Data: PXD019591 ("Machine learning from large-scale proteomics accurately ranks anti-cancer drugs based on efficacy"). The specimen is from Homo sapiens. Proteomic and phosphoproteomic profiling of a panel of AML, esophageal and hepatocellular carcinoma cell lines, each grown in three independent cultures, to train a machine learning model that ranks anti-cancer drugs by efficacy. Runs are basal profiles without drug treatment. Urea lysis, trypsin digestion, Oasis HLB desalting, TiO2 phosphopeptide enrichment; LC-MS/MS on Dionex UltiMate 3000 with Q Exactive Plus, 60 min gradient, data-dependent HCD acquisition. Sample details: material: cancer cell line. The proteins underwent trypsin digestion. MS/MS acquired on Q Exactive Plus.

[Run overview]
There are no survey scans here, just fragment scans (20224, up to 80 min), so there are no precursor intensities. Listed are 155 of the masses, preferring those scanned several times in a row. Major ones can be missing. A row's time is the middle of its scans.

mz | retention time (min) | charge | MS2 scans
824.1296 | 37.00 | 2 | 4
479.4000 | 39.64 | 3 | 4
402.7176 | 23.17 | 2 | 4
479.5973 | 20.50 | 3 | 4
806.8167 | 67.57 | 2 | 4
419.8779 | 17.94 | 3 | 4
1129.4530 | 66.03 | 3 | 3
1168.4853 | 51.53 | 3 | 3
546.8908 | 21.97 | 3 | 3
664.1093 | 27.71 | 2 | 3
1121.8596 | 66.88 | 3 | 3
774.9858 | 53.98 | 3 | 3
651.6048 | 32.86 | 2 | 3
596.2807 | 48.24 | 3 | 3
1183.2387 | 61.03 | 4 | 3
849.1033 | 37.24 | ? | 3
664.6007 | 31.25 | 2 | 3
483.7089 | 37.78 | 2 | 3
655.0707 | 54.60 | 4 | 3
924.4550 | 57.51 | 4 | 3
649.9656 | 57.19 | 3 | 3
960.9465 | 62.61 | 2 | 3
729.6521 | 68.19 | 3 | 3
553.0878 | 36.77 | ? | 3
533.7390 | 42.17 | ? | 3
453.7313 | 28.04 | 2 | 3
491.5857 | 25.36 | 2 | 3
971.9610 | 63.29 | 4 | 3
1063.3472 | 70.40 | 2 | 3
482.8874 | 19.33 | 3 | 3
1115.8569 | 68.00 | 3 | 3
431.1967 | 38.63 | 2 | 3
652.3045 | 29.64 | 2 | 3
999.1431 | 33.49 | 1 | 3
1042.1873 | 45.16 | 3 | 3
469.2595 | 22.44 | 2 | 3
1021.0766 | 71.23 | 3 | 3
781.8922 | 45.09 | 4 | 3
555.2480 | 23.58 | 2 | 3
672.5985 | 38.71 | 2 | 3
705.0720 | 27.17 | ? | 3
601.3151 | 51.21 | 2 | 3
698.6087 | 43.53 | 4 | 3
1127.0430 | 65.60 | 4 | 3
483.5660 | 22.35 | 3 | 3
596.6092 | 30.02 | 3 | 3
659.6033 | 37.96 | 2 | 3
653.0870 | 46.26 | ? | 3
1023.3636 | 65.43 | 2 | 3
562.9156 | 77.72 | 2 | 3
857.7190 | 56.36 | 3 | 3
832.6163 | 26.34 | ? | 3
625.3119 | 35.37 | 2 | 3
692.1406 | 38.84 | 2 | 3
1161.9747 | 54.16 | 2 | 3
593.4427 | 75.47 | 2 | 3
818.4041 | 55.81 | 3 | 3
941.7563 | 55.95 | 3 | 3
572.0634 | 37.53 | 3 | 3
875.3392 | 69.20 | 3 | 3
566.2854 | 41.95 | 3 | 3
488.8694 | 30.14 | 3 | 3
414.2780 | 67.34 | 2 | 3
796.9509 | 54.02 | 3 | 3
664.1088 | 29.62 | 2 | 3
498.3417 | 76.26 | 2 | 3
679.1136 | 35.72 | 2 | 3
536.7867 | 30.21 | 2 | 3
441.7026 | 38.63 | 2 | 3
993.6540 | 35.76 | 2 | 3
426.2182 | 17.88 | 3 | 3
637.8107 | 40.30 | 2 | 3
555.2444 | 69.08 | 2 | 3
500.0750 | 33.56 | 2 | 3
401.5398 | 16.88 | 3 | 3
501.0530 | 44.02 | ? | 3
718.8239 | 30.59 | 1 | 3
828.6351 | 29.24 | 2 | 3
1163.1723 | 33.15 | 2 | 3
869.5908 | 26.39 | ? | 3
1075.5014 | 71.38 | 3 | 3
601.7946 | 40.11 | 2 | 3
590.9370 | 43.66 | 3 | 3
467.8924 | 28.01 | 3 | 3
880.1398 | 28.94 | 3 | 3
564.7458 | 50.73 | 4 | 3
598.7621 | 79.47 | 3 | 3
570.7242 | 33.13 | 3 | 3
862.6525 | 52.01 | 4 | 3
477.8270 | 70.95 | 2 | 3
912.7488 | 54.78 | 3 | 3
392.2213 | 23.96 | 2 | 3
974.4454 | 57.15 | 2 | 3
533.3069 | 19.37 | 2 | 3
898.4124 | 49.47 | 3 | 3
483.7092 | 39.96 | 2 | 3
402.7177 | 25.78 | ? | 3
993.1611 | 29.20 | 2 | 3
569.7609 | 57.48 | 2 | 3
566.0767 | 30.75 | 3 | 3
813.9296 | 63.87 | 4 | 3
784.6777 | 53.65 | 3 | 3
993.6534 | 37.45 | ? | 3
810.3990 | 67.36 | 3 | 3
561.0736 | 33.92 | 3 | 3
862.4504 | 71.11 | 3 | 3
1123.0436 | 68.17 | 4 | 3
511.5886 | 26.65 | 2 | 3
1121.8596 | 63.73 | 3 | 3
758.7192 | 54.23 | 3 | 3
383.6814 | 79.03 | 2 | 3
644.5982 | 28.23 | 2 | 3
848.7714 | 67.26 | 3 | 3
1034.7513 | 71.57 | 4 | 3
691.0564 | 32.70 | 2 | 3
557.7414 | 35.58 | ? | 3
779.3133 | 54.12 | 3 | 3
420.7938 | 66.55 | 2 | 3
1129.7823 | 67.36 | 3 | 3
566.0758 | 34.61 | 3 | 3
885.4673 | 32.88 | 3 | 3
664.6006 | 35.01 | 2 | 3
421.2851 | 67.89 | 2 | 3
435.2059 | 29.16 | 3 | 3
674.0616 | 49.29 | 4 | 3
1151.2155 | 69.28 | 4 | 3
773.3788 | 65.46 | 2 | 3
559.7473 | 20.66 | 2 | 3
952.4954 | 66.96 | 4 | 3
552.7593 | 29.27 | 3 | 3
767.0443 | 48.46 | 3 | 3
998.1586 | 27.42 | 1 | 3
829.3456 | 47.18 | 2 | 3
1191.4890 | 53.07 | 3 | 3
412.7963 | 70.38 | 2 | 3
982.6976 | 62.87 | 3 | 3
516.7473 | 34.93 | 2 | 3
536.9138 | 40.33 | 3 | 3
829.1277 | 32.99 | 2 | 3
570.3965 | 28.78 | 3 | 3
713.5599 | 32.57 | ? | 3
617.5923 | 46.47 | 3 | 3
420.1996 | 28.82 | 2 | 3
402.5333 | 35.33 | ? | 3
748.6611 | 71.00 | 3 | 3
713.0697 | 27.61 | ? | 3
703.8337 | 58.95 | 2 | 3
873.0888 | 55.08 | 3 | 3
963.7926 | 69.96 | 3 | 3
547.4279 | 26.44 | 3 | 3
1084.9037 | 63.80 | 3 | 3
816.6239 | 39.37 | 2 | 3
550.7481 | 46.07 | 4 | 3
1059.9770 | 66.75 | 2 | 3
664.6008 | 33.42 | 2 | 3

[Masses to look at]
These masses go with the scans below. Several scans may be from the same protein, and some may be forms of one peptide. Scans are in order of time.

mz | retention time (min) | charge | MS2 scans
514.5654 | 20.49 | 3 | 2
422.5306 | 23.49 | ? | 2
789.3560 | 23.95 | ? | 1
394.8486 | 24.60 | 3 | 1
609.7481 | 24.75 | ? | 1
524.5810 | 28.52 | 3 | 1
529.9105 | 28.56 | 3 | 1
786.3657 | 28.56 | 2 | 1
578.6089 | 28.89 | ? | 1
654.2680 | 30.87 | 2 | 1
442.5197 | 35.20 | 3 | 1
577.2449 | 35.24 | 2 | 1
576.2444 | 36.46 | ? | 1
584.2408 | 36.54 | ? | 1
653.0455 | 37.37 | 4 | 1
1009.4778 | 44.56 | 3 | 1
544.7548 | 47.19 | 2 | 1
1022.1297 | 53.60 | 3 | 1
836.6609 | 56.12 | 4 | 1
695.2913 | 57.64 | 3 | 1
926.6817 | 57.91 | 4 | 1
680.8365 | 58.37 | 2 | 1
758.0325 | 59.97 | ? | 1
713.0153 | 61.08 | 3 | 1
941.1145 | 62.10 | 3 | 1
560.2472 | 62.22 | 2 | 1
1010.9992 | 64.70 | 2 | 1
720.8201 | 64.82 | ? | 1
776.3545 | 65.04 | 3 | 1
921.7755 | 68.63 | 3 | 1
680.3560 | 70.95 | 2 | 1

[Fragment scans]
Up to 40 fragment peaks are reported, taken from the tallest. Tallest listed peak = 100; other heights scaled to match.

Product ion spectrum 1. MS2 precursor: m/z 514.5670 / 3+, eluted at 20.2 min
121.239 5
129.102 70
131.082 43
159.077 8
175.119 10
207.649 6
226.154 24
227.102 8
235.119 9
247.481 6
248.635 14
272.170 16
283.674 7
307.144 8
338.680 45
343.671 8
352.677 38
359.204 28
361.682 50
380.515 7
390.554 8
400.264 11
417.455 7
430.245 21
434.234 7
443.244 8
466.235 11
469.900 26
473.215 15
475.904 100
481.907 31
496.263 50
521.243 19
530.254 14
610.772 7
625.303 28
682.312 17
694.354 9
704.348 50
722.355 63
Potential peptides: {"S[Phospho]PRPGSSAPEHSPR": 0.55, "SPRPGS[Phospho]SAPEHSPR": 0.20, "SPRPGSS[Phospho]APEHSPR": 0.15}
From: Serine/threonine-protein kinase ULK1 (ULK1, O75385)
What each peak is for the leading candidate:
ion	m/z
internal-SA-CO	131.082
internal-SA	159.077
y1	175.119
internal-PE	227.102
y4++	248.635
y2	272.170
y6-H2O++	352.677
y3	359.204
y6++	361.682
prec-H3PO4+++	481.907
y4	496.263
y5	625.303
y6-H2O	704.348
y6	722.355

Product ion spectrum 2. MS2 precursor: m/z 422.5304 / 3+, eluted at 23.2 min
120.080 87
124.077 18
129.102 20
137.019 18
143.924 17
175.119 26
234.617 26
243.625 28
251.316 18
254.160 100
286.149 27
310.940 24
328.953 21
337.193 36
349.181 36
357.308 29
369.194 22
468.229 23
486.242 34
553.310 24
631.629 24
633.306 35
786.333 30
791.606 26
Potential peptides: {"RPT[Phospho]PTFHSSR": 0.98}
From: Microtubule-actin cross-linking factor 1, isoforms 1/2/3/4/5 (MACF1, Q9UPN3)
What each peak is:
ion	m/z
immonium F	120.080
y1	175.119
y4-H2O++	234.617
y4++	243.625
b2	254.160
b3-H3PO4	337.193
y3	349.181
y4-H2O	468.229
y4	486.242
y5	633.306

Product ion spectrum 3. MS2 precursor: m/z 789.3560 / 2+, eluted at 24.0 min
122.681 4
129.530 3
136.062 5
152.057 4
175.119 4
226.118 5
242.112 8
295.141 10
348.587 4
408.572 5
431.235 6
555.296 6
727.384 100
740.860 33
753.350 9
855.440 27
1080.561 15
Potential peptides: {"SATAS[Phospho]PQQPQAQQR": 0.65, "S[Phospho]ATASPQQPQAQQR": 0.10, "SAT[Phospho]ASPQQPQAQQR": 0.10}
From: Isoform 5 of Sorbin and SH3 domain-containing protein 1 (SORBS1, Q9BX66-5) (or a close relative)
What each peak is for the leading candidate:
ion	m/z
y1	175.119
internal-PQ	226.118
b3-H2O	242.112
y3	431.235
y6	727.384
b8-H3PO4	753.350
y7	855.440
y9	1080.561

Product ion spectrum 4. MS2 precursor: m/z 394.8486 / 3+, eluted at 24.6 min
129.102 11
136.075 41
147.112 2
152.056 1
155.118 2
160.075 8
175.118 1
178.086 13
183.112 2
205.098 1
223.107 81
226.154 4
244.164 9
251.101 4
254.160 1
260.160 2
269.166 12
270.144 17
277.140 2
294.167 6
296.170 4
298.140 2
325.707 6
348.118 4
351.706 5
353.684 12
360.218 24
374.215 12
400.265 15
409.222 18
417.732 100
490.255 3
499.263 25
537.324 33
Potential peptides: {"SYDS[Phospho]LHRPK": 0.99}
From: Protein enabled homolog (ENAH, Q8N8S7)
What each peak is:
ion	m/z
y1-H2O	129.102
immonium Y	136.075
y1	147.112
a2	223.107
y2-H2O	226.154
y2	244.164
b2	251.101
internal-RP	254.160
y4++	269.166
internal-HR	294.167
y5++	325.707
b3-H2O	348.118
y6-H3PO4++	360.218
y3	400.265
y7-H3PO4++	417.732
y8-H3PO4++	499.263
y4	537.324

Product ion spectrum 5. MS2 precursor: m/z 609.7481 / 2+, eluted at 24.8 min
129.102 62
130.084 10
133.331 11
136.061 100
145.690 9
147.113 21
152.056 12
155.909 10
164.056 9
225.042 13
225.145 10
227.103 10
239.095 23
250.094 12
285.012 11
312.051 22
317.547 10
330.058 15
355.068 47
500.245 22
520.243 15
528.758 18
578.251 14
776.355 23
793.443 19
Potential peptides: {"KM[Oxidation]S[Phospho]PTGNEMK": 0.85}
From: Sciellin (SCEL, O95171)
What each peak is:
ion	m/z
y1-H2O	129.102
y1-NH3	130.084
y1	147.113
y5	578.251
y7	776.355

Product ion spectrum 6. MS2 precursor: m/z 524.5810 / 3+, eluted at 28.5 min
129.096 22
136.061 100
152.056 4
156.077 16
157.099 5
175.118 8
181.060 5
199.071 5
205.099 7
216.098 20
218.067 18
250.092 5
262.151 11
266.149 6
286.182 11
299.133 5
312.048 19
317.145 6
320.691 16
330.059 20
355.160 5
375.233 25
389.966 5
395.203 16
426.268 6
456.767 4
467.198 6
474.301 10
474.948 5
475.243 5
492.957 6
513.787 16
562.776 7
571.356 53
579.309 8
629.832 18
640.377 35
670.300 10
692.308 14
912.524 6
Potential peptides: {"TNTMNGSKS[Phospho]PVISR": 0.98}
From: Protein enabled homolog (ENAH, Q8N8S7)
What each peak is:
ion	m/z
y1	175.118
b2-NH3	199.071
b2	216.098
y2	262.151
y5++	286.182
b3-H2O	299.133
b3	317.145
y6-H3PO4++	320.691
y3	375.233
y9-H3PO4++	456.767
y4	474.301
y10-H3PO4++	513.787
y10++	562.776
y5	571.356
y11-H3PO4++	579.309
y12-H3PO4++	629.832
y6-H3PO4	640.377
y12-NH3++	670.300
y9-H3PO4	912.524

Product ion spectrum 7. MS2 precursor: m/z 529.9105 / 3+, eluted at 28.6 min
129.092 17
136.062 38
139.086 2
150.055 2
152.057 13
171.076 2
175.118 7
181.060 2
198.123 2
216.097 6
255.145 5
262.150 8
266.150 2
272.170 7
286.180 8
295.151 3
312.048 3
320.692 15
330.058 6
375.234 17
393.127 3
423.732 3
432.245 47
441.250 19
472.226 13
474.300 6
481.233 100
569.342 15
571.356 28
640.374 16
Relative to scan 6, the neutral mass is about 15.99 Da heavier. Recurring here: that scan's b2, y1, y2, y3, y4, y5 and y5++.
Potential peptides: {"TNTM[Oxidation]NGSKS[Phospho]PVISR": 0.95}
From: Protein enabled homolog (ENAH, Q8N8S7)
What each peak is:
ion	m/z
y1	175.118
b2	216.097
y2	262.150
y5++	286.180
y6-H3PO4++	320.692
y3	375.234
y4	474.300
y5	571.356
y6-H3PO4	640.374

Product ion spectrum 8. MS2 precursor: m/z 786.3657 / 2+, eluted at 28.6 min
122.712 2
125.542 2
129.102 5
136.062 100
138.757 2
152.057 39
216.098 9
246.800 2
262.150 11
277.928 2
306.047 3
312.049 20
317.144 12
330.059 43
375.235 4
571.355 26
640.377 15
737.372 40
Same neutral mass as scan 6, in a different charge state and at about the same time. Shared peaks include that scan's b2, b3, y2, y3 and y5.
Potential peptides: {"TNTMNGSKS[Phospho]PVISR": 0.90}
From: Protein enabled homolog (ENAH, Q8N8S7)
What each peak is:
ion	m/z
b2	216.098
y2	262.150
b3	317.144
y3	375.235
y5	571.355
y6-H3PO4	640.377
prec-H3PO4++	737.372

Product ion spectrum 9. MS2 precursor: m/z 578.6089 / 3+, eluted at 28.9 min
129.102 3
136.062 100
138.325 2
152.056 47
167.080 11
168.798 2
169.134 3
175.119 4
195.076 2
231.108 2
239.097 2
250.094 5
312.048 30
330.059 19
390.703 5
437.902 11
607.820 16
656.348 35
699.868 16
Potential peptides: {"AS[Phospho]PSPPAHAEHGGVLAR": 0.80, "ASPS[Phospho]PPAHAEHGGVLAR": 0.10}
From: Serine/threonine-protein kinase ULK1 (ULK1, O75385)
What each peak is for the leading candidate:
ion	m/z
y1	175.119
y12++	607.820
y13++	656.348
y14++	699.868

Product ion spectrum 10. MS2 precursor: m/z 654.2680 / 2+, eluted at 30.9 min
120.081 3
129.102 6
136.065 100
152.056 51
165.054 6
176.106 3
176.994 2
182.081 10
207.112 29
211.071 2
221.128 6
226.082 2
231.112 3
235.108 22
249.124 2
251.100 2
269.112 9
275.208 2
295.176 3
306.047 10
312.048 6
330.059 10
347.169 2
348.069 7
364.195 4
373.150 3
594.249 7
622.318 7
Potential peptides: {"YASS[Phospho]PKPNNSY": 0.65, "YAS[Phospho]SPKPNNSY": 0.10}
From: Glucocorticoid-induced transcript 1 protein (GLCCI1, Q86VQ1), if the peptide is right
What each peak is for the leading candidate:
ion	m/z
y1	182.081
a2	207.112
b2	235.108
y2-H2O	251.100
y2	269.112
y5	594.249

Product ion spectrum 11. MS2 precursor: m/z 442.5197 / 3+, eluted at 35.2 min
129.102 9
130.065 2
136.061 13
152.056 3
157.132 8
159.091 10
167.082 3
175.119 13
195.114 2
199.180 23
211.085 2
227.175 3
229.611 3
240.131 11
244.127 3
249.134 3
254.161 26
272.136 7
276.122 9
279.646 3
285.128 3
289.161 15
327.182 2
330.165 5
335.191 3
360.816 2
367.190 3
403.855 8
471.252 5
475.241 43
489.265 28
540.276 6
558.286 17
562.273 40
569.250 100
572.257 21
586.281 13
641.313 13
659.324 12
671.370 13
Potential peptides: {"RPMS[Phospho]DPSWNR": 0.99}
From: GTPase-activating protein and VPS9 domain-containing protein 1 (GAPVD1, Q14C86)
What each peak is:
ion	m/z
immonium W	159.091
y1	175.119
y3-NH3++	229.611
b2	254.161
y2-NH3	272.136
b5-H3PO4++	285.128
y2	289.161
y5++	330.165
b3-H2O	367.190
y3	475.241
y4	562.273
b5-H3PO4	569.250
y5-H2O	641.313
y5	659.324

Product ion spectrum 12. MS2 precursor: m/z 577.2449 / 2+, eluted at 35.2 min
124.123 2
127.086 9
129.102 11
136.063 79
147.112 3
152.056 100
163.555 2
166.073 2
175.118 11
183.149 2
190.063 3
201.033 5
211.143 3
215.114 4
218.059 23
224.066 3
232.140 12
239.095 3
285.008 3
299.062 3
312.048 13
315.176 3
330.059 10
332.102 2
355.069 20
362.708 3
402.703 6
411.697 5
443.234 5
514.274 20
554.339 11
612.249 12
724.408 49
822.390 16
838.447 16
Potential peptides: {"GC[Carbamidomethyl]NPLAQT[Phospho]GR": 0.99}
From: Rhophilin-2 (RHPN2, Q8IUC4)
What each peak is:
ion	m/z
y1	175.118
a2	190.063
y2-NH3	215.114
b2	218.059
y2	232.140
y3-H3PO4	315.176
b3	332.102
y7-H3PO4++	362.708
y7++	411.697
y4-H3PO4	443.234
y5-H3PO4	514.274
y5	612.249
y7-H3PO4	724.408
y7	822.390
y8-H3PO4	838.447

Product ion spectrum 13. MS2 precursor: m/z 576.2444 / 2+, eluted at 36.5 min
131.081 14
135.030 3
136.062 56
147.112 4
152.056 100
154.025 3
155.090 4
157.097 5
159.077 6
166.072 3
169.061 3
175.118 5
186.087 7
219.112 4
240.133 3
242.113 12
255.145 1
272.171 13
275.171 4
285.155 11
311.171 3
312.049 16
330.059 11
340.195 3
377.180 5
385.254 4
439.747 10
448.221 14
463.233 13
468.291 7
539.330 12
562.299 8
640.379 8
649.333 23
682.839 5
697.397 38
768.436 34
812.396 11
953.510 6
Potential peptides: {"SAT[Phospho]YSVGMQK": 0.98}
From: Rhophilin-2 (RHPN2, Q8IUC4) (or a close relative)
What each peak is:
ion	m/z
a2	131.081
y1	147.112
b2	159.077
b3-H3PO4	242.113
y2	275.171
y8-H3PO4++	448.221
y4	463.233
y5	562.299
y6	649.333
y7	812.396

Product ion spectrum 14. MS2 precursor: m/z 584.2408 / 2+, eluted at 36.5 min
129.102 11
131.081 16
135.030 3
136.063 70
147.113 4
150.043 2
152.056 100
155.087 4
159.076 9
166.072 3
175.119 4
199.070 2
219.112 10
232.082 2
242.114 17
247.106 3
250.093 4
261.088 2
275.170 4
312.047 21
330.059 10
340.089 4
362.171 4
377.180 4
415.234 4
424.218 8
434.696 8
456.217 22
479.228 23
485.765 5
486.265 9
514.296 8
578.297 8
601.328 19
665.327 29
Against scan 13, this peptide measures about 15.99 Da heavier. Recurring here: scan 13's b2, y1 and y2. Shifted by that mass: scan 13's y4 to 479.228, y5 to 578.297, y6 to 665.327.
Potential peptides: {"SAT[Phospho]YSVGM[Oxidation]QK": 0.98}
From: Rhophilin-2 (RHPN2, Q8IUC4) (or a close relative)
What each peak is:
ion	m/z
y1-H2O	129.102
a2	131.081
y1	147.113
b2	159.076
b3-H3PO4	242.114
y2	275.170
b3	340.089
y8-H3PO4++	456.217
y4	479.228
y5-CH4SO	514.296
y5	578.297
y6-CH4SO	601.328
y6	665.327

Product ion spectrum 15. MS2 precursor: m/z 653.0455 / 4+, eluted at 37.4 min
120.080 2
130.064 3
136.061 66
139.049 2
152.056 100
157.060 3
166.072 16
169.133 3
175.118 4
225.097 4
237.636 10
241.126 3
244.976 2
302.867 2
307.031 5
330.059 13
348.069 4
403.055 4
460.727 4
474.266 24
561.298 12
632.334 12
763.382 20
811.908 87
Potential peptides: {"TRSWDSSS[Phospho]PVDRPEPEAASPTTR": 0.40, "TRS[Phospho]WDSSSPVDRPEPEAASPTTR": 0.15, "TRSWDS[Phospho]SSPVDRPEPEAASPTTR": 0.15, "T[Phospho]RSWDSSSPVDRPEPEAASPTTR": 0.10}
From: Zinc finger C3HC-type protein 1 (ZC3HC1, Q86WB0), if the peptide is right
What each peak is for the leading candidate:
ion	m/z
y1	175.118
y4++	237.636
b2-NH3	241.126
y4	474.266
y5	561.298
y6	632.334
y14++	763.382
y15++	811.908

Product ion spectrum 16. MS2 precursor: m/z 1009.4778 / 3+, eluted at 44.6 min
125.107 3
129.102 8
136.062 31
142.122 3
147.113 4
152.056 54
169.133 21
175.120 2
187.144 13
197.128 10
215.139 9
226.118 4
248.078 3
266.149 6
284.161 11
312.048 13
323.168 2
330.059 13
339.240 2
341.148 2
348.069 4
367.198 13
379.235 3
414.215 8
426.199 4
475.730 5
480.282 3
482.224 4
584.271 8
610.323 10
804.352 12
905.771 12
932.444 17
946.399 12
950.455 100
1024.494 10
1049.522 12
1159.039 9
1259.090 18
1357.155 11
Potential peptides: {"LTPVSLSNS[Phospho]PIKGADC[Carbamidomethyl]QEVPQDKDGYK": 0.50, "LTPVS[Phospho]LSNSPIKGADC[Carbamidomethyl]QEVPQDKDGYK": 0.20, "LTPVSLS[Phospho]NSPIKGADC[Carbamidomethyl]QEVPQDKDGYK": 0.15}
From: Transcriptional regulator ATRX (ATRX, P46100)
What each peak is for the leading candidate:
ion	m/z
y1-H2O	129.102
y1	147.113
a2	187.144
b2-H2O	197.128
b2	215.139
internal-PQ	226.118
internal-PVS-H2O	266.149
internal-PVS	284.161
internal-PIK	339.240
internal-PQD	341.148
y3	367.198
y8++	475.730
b5-H2O	480.282
y4	482.224
internal-PQDKD	584.271
y5	610.323
y8-H2O	932.444
y8	950.455
y18++	1024.494
y9	1049.522

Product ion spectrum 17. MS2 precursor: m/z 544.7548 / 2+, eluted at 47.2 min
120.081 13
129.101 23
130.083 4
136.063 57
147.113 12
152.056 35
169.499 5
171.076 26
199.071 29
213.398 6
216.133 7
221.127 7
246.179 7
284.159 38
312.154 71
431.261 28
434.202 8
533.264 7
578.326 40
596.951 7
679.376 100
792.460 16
Potential peptides: {"S[Phospho]EITFGQVK": 0.99}
From: Mitogen-activated protein kinase kinase kinase kinase 3 (MAP4K3, Q8IVH8)
What each peak is:
ion	m/z
immonium F	120.081
y1-H2O	129.101
y1	147.113
b2-H3PO4	199.071
y4++	216.133
y2	246.179
b3-H3PO4	312.154
y4	431.261
internal-TFGQ	434.202
y5	578.326
y6	679.376
y7	792.460

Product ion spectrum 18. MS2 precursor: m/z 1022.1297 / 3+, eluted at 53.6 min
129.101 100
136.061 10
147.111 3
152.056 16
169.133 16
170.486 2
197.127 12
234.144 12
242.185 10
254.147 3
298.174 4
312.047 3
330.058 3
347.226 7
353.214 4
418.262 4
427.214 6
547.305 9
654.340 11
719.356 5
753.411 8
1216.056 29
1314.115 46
Potential peptides: {"IKPVTENLVLSS[Phospho]HTGFC[Carbamidomethyl]QSS[Phospho]GDEALSK": 0.10, "IKPVTENLVLSSHTGFC[Carbamidomethyl]QS[Phospho]S[Phospho]GDEALSK": 0.10, "IKPVTENLVLSS[Phospho]HTGFC[Carbamidomethyl]QS[Phospho]SGDEALSK": 0.10, "IKPVTENLVLS[Phospho]SHTGFC[Carbamidomethyl]QSS[Phospho]GDEALSK": 0.10}
From: Transcriptional regulator ATRX (ATRX, P46100), if the peptide is right
What each peak is for the leading candidate:
ion	m/z
y1-H2O	129.101
y1	147.111
y2	234.144
b2	242.185
y3	347.226
y4	418.262
y5	547.305
y7	719.356

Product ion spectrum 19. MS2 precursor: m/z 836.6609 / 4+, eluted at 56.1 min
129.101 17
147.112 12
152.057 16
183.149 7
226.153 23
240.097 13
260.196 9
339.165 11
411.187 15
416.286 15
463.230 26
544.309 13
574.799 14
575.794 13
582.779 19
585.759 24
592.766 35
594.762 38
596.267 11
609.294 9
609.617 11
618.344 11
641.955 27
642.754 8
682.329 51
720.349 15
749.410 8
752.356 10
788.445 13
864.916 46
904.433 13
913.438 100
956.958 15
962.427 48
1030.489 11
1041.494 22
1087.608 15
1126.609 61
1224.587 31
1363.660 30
Potential peptides: {"LPKPPTDPLGAVFSPPQAS[Phospho]PPQPSHGLQSC[Carbamidomethyl]R": 0.90}
From: Serine/threonine-protein kinase ULK1 (ULK1, O75385)
What each peak is:
ion	m/z
a2	183.149
internal-PK	226.153
internal-PPTD	411.187
b11++	544.309
y16+++	609.617
y17+++	641.955
y12++	682.329
y6	720.349
b7	749.410
y14-H3PO4++	752.356
y16-H3PO4++	864.916
y17-H3PO4++	913.438
y18-H3PO4++	956.958
y17++	962.427
y19-H3PO4++	1030.489
y9	1041.494
b11	1087.608
y12	1363.660

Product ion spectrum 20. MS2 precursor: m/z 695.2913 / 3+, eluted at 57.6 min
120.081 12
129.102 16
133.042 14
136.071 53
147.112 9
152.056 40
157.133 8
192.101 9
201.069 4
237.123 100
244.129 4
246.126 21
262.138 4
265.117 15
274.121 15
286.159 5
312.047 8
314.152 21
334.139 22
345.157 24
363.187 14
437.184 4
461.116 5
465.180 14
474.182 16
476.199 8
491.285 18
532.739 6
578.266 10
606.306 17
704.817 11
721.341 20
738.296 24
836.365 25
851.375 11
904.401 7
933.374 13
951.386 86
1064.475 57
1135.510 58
Potential peptides: {"TYS[Phospho]MIC[Carbamidomethyl]LAIDDDDKTDK": 0.95}
From: Rhophilin-2 (RHPN2, Q8IUC4)
What each peak is:
ion	m/z
y1-H2O	129.102
immonium C(cam)	133.042
y1	147.112
a2	237.123
y2-H2O	244.129
internal-IC[Carbamidomethyl]-CO	246.126
y2	262.138
b2	265.117
internal-IC[Carbamidomethyl]	274.121
b3-H3PO4	334.139
internal-C[Carbamidomethyl]LA	345.157
y3	363.187
internal-DDDD	461.116
b4-H3PO4	465.180
internal-DDDK	474.182
y8++	476.199
y4	491.285
y9++	532.739
b5-H3PO4	578.266
y5	606.306
y12++	704.817
y6	721.341
b6-H3PO4	738.296
y7	836.365
b7-H3PO4	851.375
y8-H2O	933.374
y8	951.386
y9	1064.475
y10	1135.510

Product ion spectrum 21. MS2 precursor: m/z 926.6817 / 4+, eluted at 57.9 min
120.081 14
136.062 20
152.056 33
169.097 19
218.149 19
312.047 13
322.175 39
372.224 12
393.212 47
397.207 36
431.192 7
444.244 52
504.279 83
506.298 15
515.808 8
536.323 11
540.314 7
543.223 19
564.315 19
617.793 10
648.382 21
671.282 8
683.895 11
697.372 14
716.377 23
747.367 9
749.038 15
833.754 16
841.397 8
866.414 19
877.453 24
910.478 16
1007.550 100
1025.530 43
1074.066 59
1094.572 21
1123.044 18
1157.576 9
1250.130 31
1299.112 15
Potential peptides: {"[Gln->pyro-Glu]-QLPALDGSLMGPES[Phospho]PPAQEEEAPVS[Phospho]PHKKPAPQK": 0.85, "[Gln->pyro-Glu]-QLPALDGS[Phospho]LMGPESPPAQEEEAPVS[Phospho]PHKKPAPQK": 0.05}
From: Protein KRI1 homolog (KRI1, Q8N9T8)
What each peak is for the leading candidate:
ion	m/z
b3	322.175
y3	372.224
b4	393.212
internal-PALD	397.207
b5	506.298
y9++	515.808
y5	540.314
y12-H3PO4++	648.382
y13-H3PO4++	683.895
y12++	697.372
b8-H2O	747.367
y20+++	749.038
y16-H3PO4++	877.453
y19-H3PO4++	1025.530
y20-H3PO4++	1074.066
y20++	1123.044
y21-H3PO4++	1157.576
y24-H3PO4++	1299.112

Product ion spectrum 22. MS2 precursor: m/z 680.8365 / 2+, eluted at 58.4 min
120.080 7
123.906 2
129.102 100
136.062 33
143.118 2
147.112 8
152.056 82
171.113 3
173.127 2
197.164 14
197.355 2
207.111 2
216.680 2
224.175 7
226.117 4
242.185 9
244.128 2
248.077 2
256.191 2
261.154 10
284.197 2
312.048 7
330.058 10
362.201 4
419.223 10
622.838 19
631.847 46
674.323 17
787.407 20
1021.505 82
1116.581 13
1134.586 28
Potential peptides: {"KLSFLS[Phospho]WGTNK": 0.99}
From: Rhophilin-2 (RHPN2, Q8IUC4) (or a close relative)
What each peak is:
ion	m/z
immonium F	120.080
y1-H2O	129.102
y1	147.112
b2-H2O	224.175
b2	242.185
y2-NH3	244.128
y2	261.154
y3	362.201
y4	419.223
prec-H3PO4++	631.847
y6-H3PO4	674.323
y7-H3PO4	787.407
y9-H3PO4	1021.505
b10-H3PO4	1116.581
y10-H3PO4	1134.586

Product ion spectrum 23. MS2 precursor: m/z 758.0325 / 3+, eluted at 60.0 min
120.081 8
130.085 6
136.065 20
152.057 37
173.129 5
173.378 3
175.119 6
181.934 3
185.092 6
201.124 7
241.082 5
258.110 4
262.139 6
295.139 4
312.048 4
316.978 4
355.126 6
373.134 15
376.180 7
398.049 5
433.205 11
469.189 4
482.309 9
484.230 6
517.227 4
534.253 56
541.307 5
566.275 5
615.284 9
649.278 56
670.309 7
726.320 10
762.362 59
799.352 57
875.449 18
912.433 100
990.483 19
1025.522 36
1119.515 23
Potential peptides: {"AFQHWELIQEDILDTGNDK": 0.99}
From: Neurotensin/neuromedin N (NTS, P30990)
What each peak is:
ion	m/z
immonium F	120.081
y1-NH3	130.085
internal-QE	258.110
y2	262.139
internal-QED-H2O	355.126
internal-QED	373.134
y3	376.180
y4	433.205
b4	484.230
y5-NH3	517.227
y5	534.253
internal-HWEL	566.275
y11-H2O++	615.284
y6	649.278
b5	670.309
y7	762.362
b6	799.352
y8	875.449
b7	912.433
y9	990.483
b8	1025.522
y10	1119.515

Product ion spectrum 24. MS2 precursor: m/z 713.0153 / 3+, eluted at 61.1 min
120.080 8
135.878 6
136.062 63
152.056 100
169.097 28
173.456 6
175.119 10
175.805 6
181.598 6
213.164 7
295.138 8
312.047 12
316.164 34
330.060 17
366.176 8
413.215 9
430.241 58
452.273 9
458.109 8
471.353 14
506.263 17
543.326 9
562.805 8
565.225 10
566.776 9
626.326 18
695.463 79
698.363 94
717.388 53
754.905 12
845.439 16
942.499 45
Potential peptides: {"GGTPAFLPSSLS[Phospho]PQSSLPASR": 0.98}
From: PDZ and LIM domain protein 2 (PDLIM2, Q96JY6)
What each peak is:
ion	m/z
immonium F	120.080
internal-PA	169.097
y1	175.119
b4-H2O	295.138
y3-NH3	316.164
b5-H2O	366.176
y4-NH3	413.215
y4	430.241
y10-H3PO4++	506.263
y5	543.326
y11-H3PO4++	562.805
b7-H2O	626.326
y14-H3PO4++	698.363
y7	717.388
y15-H3PO4++	754.905
y8	845.439
y9	942.499

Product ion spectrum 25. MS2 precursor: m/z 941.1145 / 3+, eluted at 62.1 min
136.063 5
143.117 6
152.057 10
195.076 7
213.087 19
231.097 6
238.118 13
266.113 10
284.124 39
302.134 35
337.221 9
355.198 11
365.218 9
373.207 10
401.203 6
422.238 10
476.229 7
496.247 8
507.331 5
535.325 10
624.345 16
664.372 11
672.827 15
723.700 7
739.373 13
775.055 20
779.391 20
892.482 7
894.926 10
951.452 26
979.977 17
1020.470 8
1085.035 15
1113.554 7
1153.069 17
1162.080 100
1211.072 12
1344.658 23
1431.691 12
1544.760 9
Potential peptides: {"ETAVPGPLGIEDISPNLS[Phospho]PDDKSFSR": 0.99}
From: TP53-binding protein 1 (TP53BP1, Q12888)
What each peak is:
ion	m/z
b2-H2O	213.087
b2	231.097
b3-H2O	284.124
b3	302.134
internal-PGPL	365.218
a4	373.207
b4	401.203
internal-PGPLG	422.238
y8++	476.229
y4	496.247
internal-PGPLGI	535.325
y5	624.345
y12-H3PO4++	672.827
y6	739.373
y16-H3PO4++	894.926
y8	951.452
y18-H3PO4++	979.977
y9-H3PO4	1020.470
y20-H3PO4++	1085.035
y21-H3PO4++	1113.554
y22-H3PO4++	1162.080
y22++	1211.072
y12-H3PO4	1344.658
y13-H3PO4	1431.691
y14-H3PO4	1544.760

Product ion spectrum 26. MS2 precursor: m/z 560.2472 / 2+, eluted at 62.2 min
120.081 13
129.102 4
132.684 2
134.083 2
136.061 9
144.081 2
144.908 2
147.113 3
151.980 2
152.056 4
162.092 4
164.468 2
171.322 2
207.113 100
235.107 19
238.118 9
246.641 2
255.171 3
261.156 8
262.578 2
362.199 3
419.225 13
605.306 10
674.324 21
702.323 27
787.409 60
Relative to scan 22, the neutral mass is about 241.18 Da lighter. Recurring here: scan 22's y1, y2, y3 and y4.
Potential peptides: {"SFLS[Phospho]WGTNK": 0.99}
From: Rhophilin-2 (RHPN2, Q8IUC4) (or a close relative)
What each peak is:
ion	m/z
immonium F	120.081
y1-H2O	129.102
y1	147.113
a2	207.113
b2	235.107
y2	261.156
y3	362.199
y4	419.225
y5	605.306
y6-H3PO4	674.324
y7-H3PO4	787.409

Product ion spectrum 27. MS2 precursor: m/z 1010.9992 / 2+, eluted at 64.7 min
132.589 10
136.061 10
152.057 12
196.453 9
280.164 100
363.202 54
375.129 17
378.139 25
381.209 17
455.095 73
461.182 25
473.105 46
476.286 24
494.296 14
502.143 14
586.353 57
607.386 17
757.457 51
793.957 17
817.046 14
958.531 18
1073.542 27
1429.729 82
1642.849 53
Potential peptides: {"S[Phospho]PLTILQDDNSPGTLTLR": 0.90}
From: Cell division cycle-associated protein 3 (CDCA3, Q99618)
What each peak is:
ion	m/z
b3-H3PO4	280.164
b3	378.139
b4-H3PO4	381.209
b4-H2O	461.182
b5-H3PO4	494.296
y5-NH3	586.353
b6-H3PO4	607.386
y7	757.457
y9	958.531
y13	1429.729

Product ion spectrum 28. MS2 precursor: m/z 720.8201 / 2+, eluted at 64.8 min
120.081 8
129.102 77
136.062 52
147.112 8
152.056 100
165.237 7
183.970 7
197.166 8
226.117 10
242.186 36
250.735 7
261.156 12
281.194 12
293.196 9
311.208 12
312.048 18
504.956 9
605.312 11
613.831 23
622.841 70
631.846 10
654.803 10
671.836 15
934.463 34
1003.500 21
Relative to scan 22, the neutral mass is about 79.97 Da heavier. The peaks in common include that scan's b2, y1 and y2.
Potential peptides: {"KLS[Phospho]FLS[Phospho]WGTNK": 0.85, "KLS[Phospho]FLSWGT[Phospho]NK": 0.10}
From: Rhophilin-2 (RHPN2, Q8IUC4) (or a close relative)
What each peak is for the leading candidate:
ion	m/z
immonium F	120.081
y1-H2O	129.102
y1	147.112
b2	242.186
y2	261.156
b3-H3PO4	311.208
y5	605.312
prec-H3PO4++	671.836
y8-H3PO4	934.463

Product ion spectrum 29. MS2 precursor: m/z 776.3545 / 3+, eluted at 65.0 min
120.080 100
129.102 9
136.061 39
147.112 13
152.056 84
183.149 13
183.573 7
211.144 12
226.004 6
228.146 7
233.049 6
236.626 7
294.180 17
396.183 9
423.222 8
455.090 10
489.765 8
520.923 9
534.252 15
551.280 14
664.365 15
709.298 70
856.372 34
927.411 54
Potential peptides: {"RATS[Phospho]NVFAMFDQSQIQEFK": 0.65, "RAT[Phospho]SNVFAMFDQSQIQEFK": 0.30}
From: Myosin regulatory light chain 12A (MYL12A, P19105) (or a close relative)
What each peak is for the leading candidate:
ion	m/z
immonium F	120.080
y1-H2O	129.102
y1	147.112
b2	228.146
y2	294.180
y3	423.222
y4-NH3	534.252
y4	551.280
y5	664.365
b6	709.298
b7	856.372
b8	927.411

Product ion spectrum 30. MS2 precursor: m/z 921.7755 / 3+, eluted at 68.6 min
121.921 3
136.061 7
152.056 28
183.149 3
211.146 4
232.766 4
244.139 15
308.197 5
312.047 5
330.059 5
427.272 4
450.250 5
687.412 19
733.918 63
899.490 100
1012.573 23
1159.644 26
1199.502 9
Potential peptides: {"RSS[Phospho]KS[Phospho]FSLDEPPLFIPDNIATIR": 0.20, "RSS[Phospho]KSFS[Phospho]LDEPPLFIPDNIATIR": 0.20, "RSSKS[Phospho]FS[Phospho]LDEPPLFIPDNIATIR": 0.15, "RS[Phospho]SKS[Phospho]FSLDEPPLFIPDNIATIR": 0.10}
From: PHD finger protein 3 (PHF3, Q92576), if the peptide is right
What each peak is for the leading candidate:
ion	m/z
b2	244.139
internal-PPL	308.197
y8++	450.250
y6	687.412
y13++	733.918
y8	899.490
y9	1012.573
y10	1159.644
b10-H3PO4	1199.502

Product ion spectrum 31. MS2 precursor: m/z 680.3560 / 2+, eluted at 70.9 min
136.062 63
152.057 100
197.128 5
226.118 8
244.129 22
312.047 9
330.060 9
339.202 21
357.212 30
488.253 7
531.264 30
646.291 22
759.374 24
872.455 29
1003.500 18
Potential peptides: {"[Carbamyl]-VTLMLLDQNNR": 0.90}
From: TNF receptor-associated factor 2 (TRAF2, Q12933)
What each peak is:
ion	m/z
b2-H2O	226.118
b2	244.129
b3-H2O	339.202
b3	357.212
b4	488.253
y4	531.264
y5	646.291
y6	759.374
y7	872.455
y8	1003.500

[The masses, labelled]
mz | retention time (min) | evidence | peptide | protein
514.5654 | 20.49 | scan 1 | S[Phospho]PRPGSSAPEHSPR (site uncertain) | ULK1
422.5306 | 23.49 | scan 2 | RPT[Phospho]PTFHSSR | MACF1
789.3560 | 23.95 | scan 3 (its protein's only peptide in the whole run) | SATAS[Phospho]PQQPQAQQR (site uncertain) | SORBS1 (or a close relative) (rests on one peptide)
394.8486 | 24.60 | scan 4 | SYDS[Phospho]LHRPK | ENAH
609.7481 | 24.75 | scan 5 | KM[Oxidation]S[Phospho]PTGNEMK | SCEL
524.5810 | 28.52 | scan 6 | TNTMNGSKS[Phospho]PVISR | ENAH
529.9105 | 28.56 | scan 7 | TNTM[Oxidation]NGSKS[Phospho]PVISR | ENAH
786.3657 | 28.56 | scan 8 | TNTMNGSKS[Phospho]PVISR | ENAH
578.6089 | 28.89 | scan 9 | AS[Phospho]PSPPAHAEHGGVLAR (site uncertain) | ULK1
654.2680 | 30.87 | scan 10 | YASS[Phospho]PKPNNSY (uncertain) | GLCCI1, if the peptide is right
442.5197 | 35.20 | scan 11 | RPMS[Phospho]DPSWNR | GAPVD1
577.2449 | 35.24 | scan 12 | GC[Carbamidomethyl]NPLAQT[Phospho]GR | RHPN2
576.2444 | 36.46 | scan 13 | SAT[Phospho]YSVGMQK | RHPN2 (or a close relative)
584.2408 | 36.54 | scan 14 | SAT[Phospho]YSVGM[Oxidation]QK | RHPN2 (or a close relative)
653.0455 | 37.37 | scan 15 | TRSWDSSS[Phospho]PVDRPEPEAASPTTR (only a guess) | ZC3HC1, if the peptide is right
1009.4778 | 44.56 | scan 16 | LTPVSLSNS[Phospho]PIKGADC[Carbamidomethyl]QEVPQDKDGYK (site uncertain) | ATRX
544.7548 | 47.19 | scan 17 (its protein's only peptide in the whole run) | S[Phospho]EITFGQVK | MAP4K3 (rests on one peptide)
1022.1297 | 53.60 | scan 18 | IKPVTENLVLSS[Phospho]HTGFC[Carbamidomethyl]QSS[Phospho]GDEALSK (only a guess) | ATRX, if the peptide is right
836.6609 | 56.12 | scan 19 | LPKPPTDPLGAVFSPPQAS[Phospho]PPQPSHGLQSC[Carbamidomethyl]R | ULK1
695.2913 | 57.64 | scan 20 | TYS[Phospho]MIC[Carbamidomethyl]LAIDDDDKTDK | RHPN2
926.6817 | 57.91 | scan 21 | [Gln->pyro-Glu]-QLPALDGSLMGPES[Phospho]PPAQEEEAPVS[Phospho]PHKKPAPQK (site uncertain) | KRI1
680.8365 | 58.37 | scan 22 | KLSFLS[Phospho]WGTNK | RHPN2 (or a close relative)
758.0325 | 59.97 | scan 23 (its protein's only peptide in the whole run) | AFQHWELIQEDILDTGNDK | NTS (rests on one peptide)
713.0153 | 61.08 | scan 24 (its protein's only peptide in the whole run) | GGTPAFLPSSLS[Phospho]PQSSLPASR | PDLIM2 (rests on one peptide)
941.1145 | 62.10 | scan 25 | ETAVPGPLGIEDISPNLS[Phospho]PDDKSFSR | TP53BP1
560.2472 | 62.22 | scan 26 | SFLS[Phospho]WGTNK | RHPN2 (or a close relative)
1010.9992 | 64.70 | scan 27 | S[Phospho]PLTILQDDNSPGTLTLR | CDCA3
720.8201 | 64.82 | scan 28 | KLS[Phospho]FLS[Phospho]WGTNK (site uncertain) | RHPN2 (or a close relative)
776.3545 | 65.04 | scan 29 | RATS[Phospho]NVFAMFDQSQIQEFK (site uncertain) | MYL12A (or a close relative)
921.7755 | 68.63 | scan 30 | RSS[Phospho]KS[Phospho]FSLDEPPLFIPDNIATIR (only a guess) | PHF3, if the peptide is right
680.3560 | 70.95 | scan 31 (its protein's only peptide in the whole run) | [Carbamyl]-VTLMLLDQNNR | TRAF2 (rests on one peptide)

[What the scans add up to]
- Scans 1, 9 and 19: 3 peptides of Serine/threonine-protein kinase ULK1 (ULK1, O75385). These scans cover residues 476-492, 533-546 and 570-600 of its 1050 residues.
- Scans 4, 6, 7 and 8: 2 peptides of Protein enabled homolog (ENAH, Q8N8S7). These scans cover residues 500-513 and 528-536 of its 591 residues.
- Scans 12, 13, 14, 20, 22, 26 and 28: 5 peptides of Rhophilin-2 (RHPN2, Q8IUC4). These scans cover residues 24-33, 604-630 and 637-647 of its 686 residues. 3 of the peptides could also come from a close relative.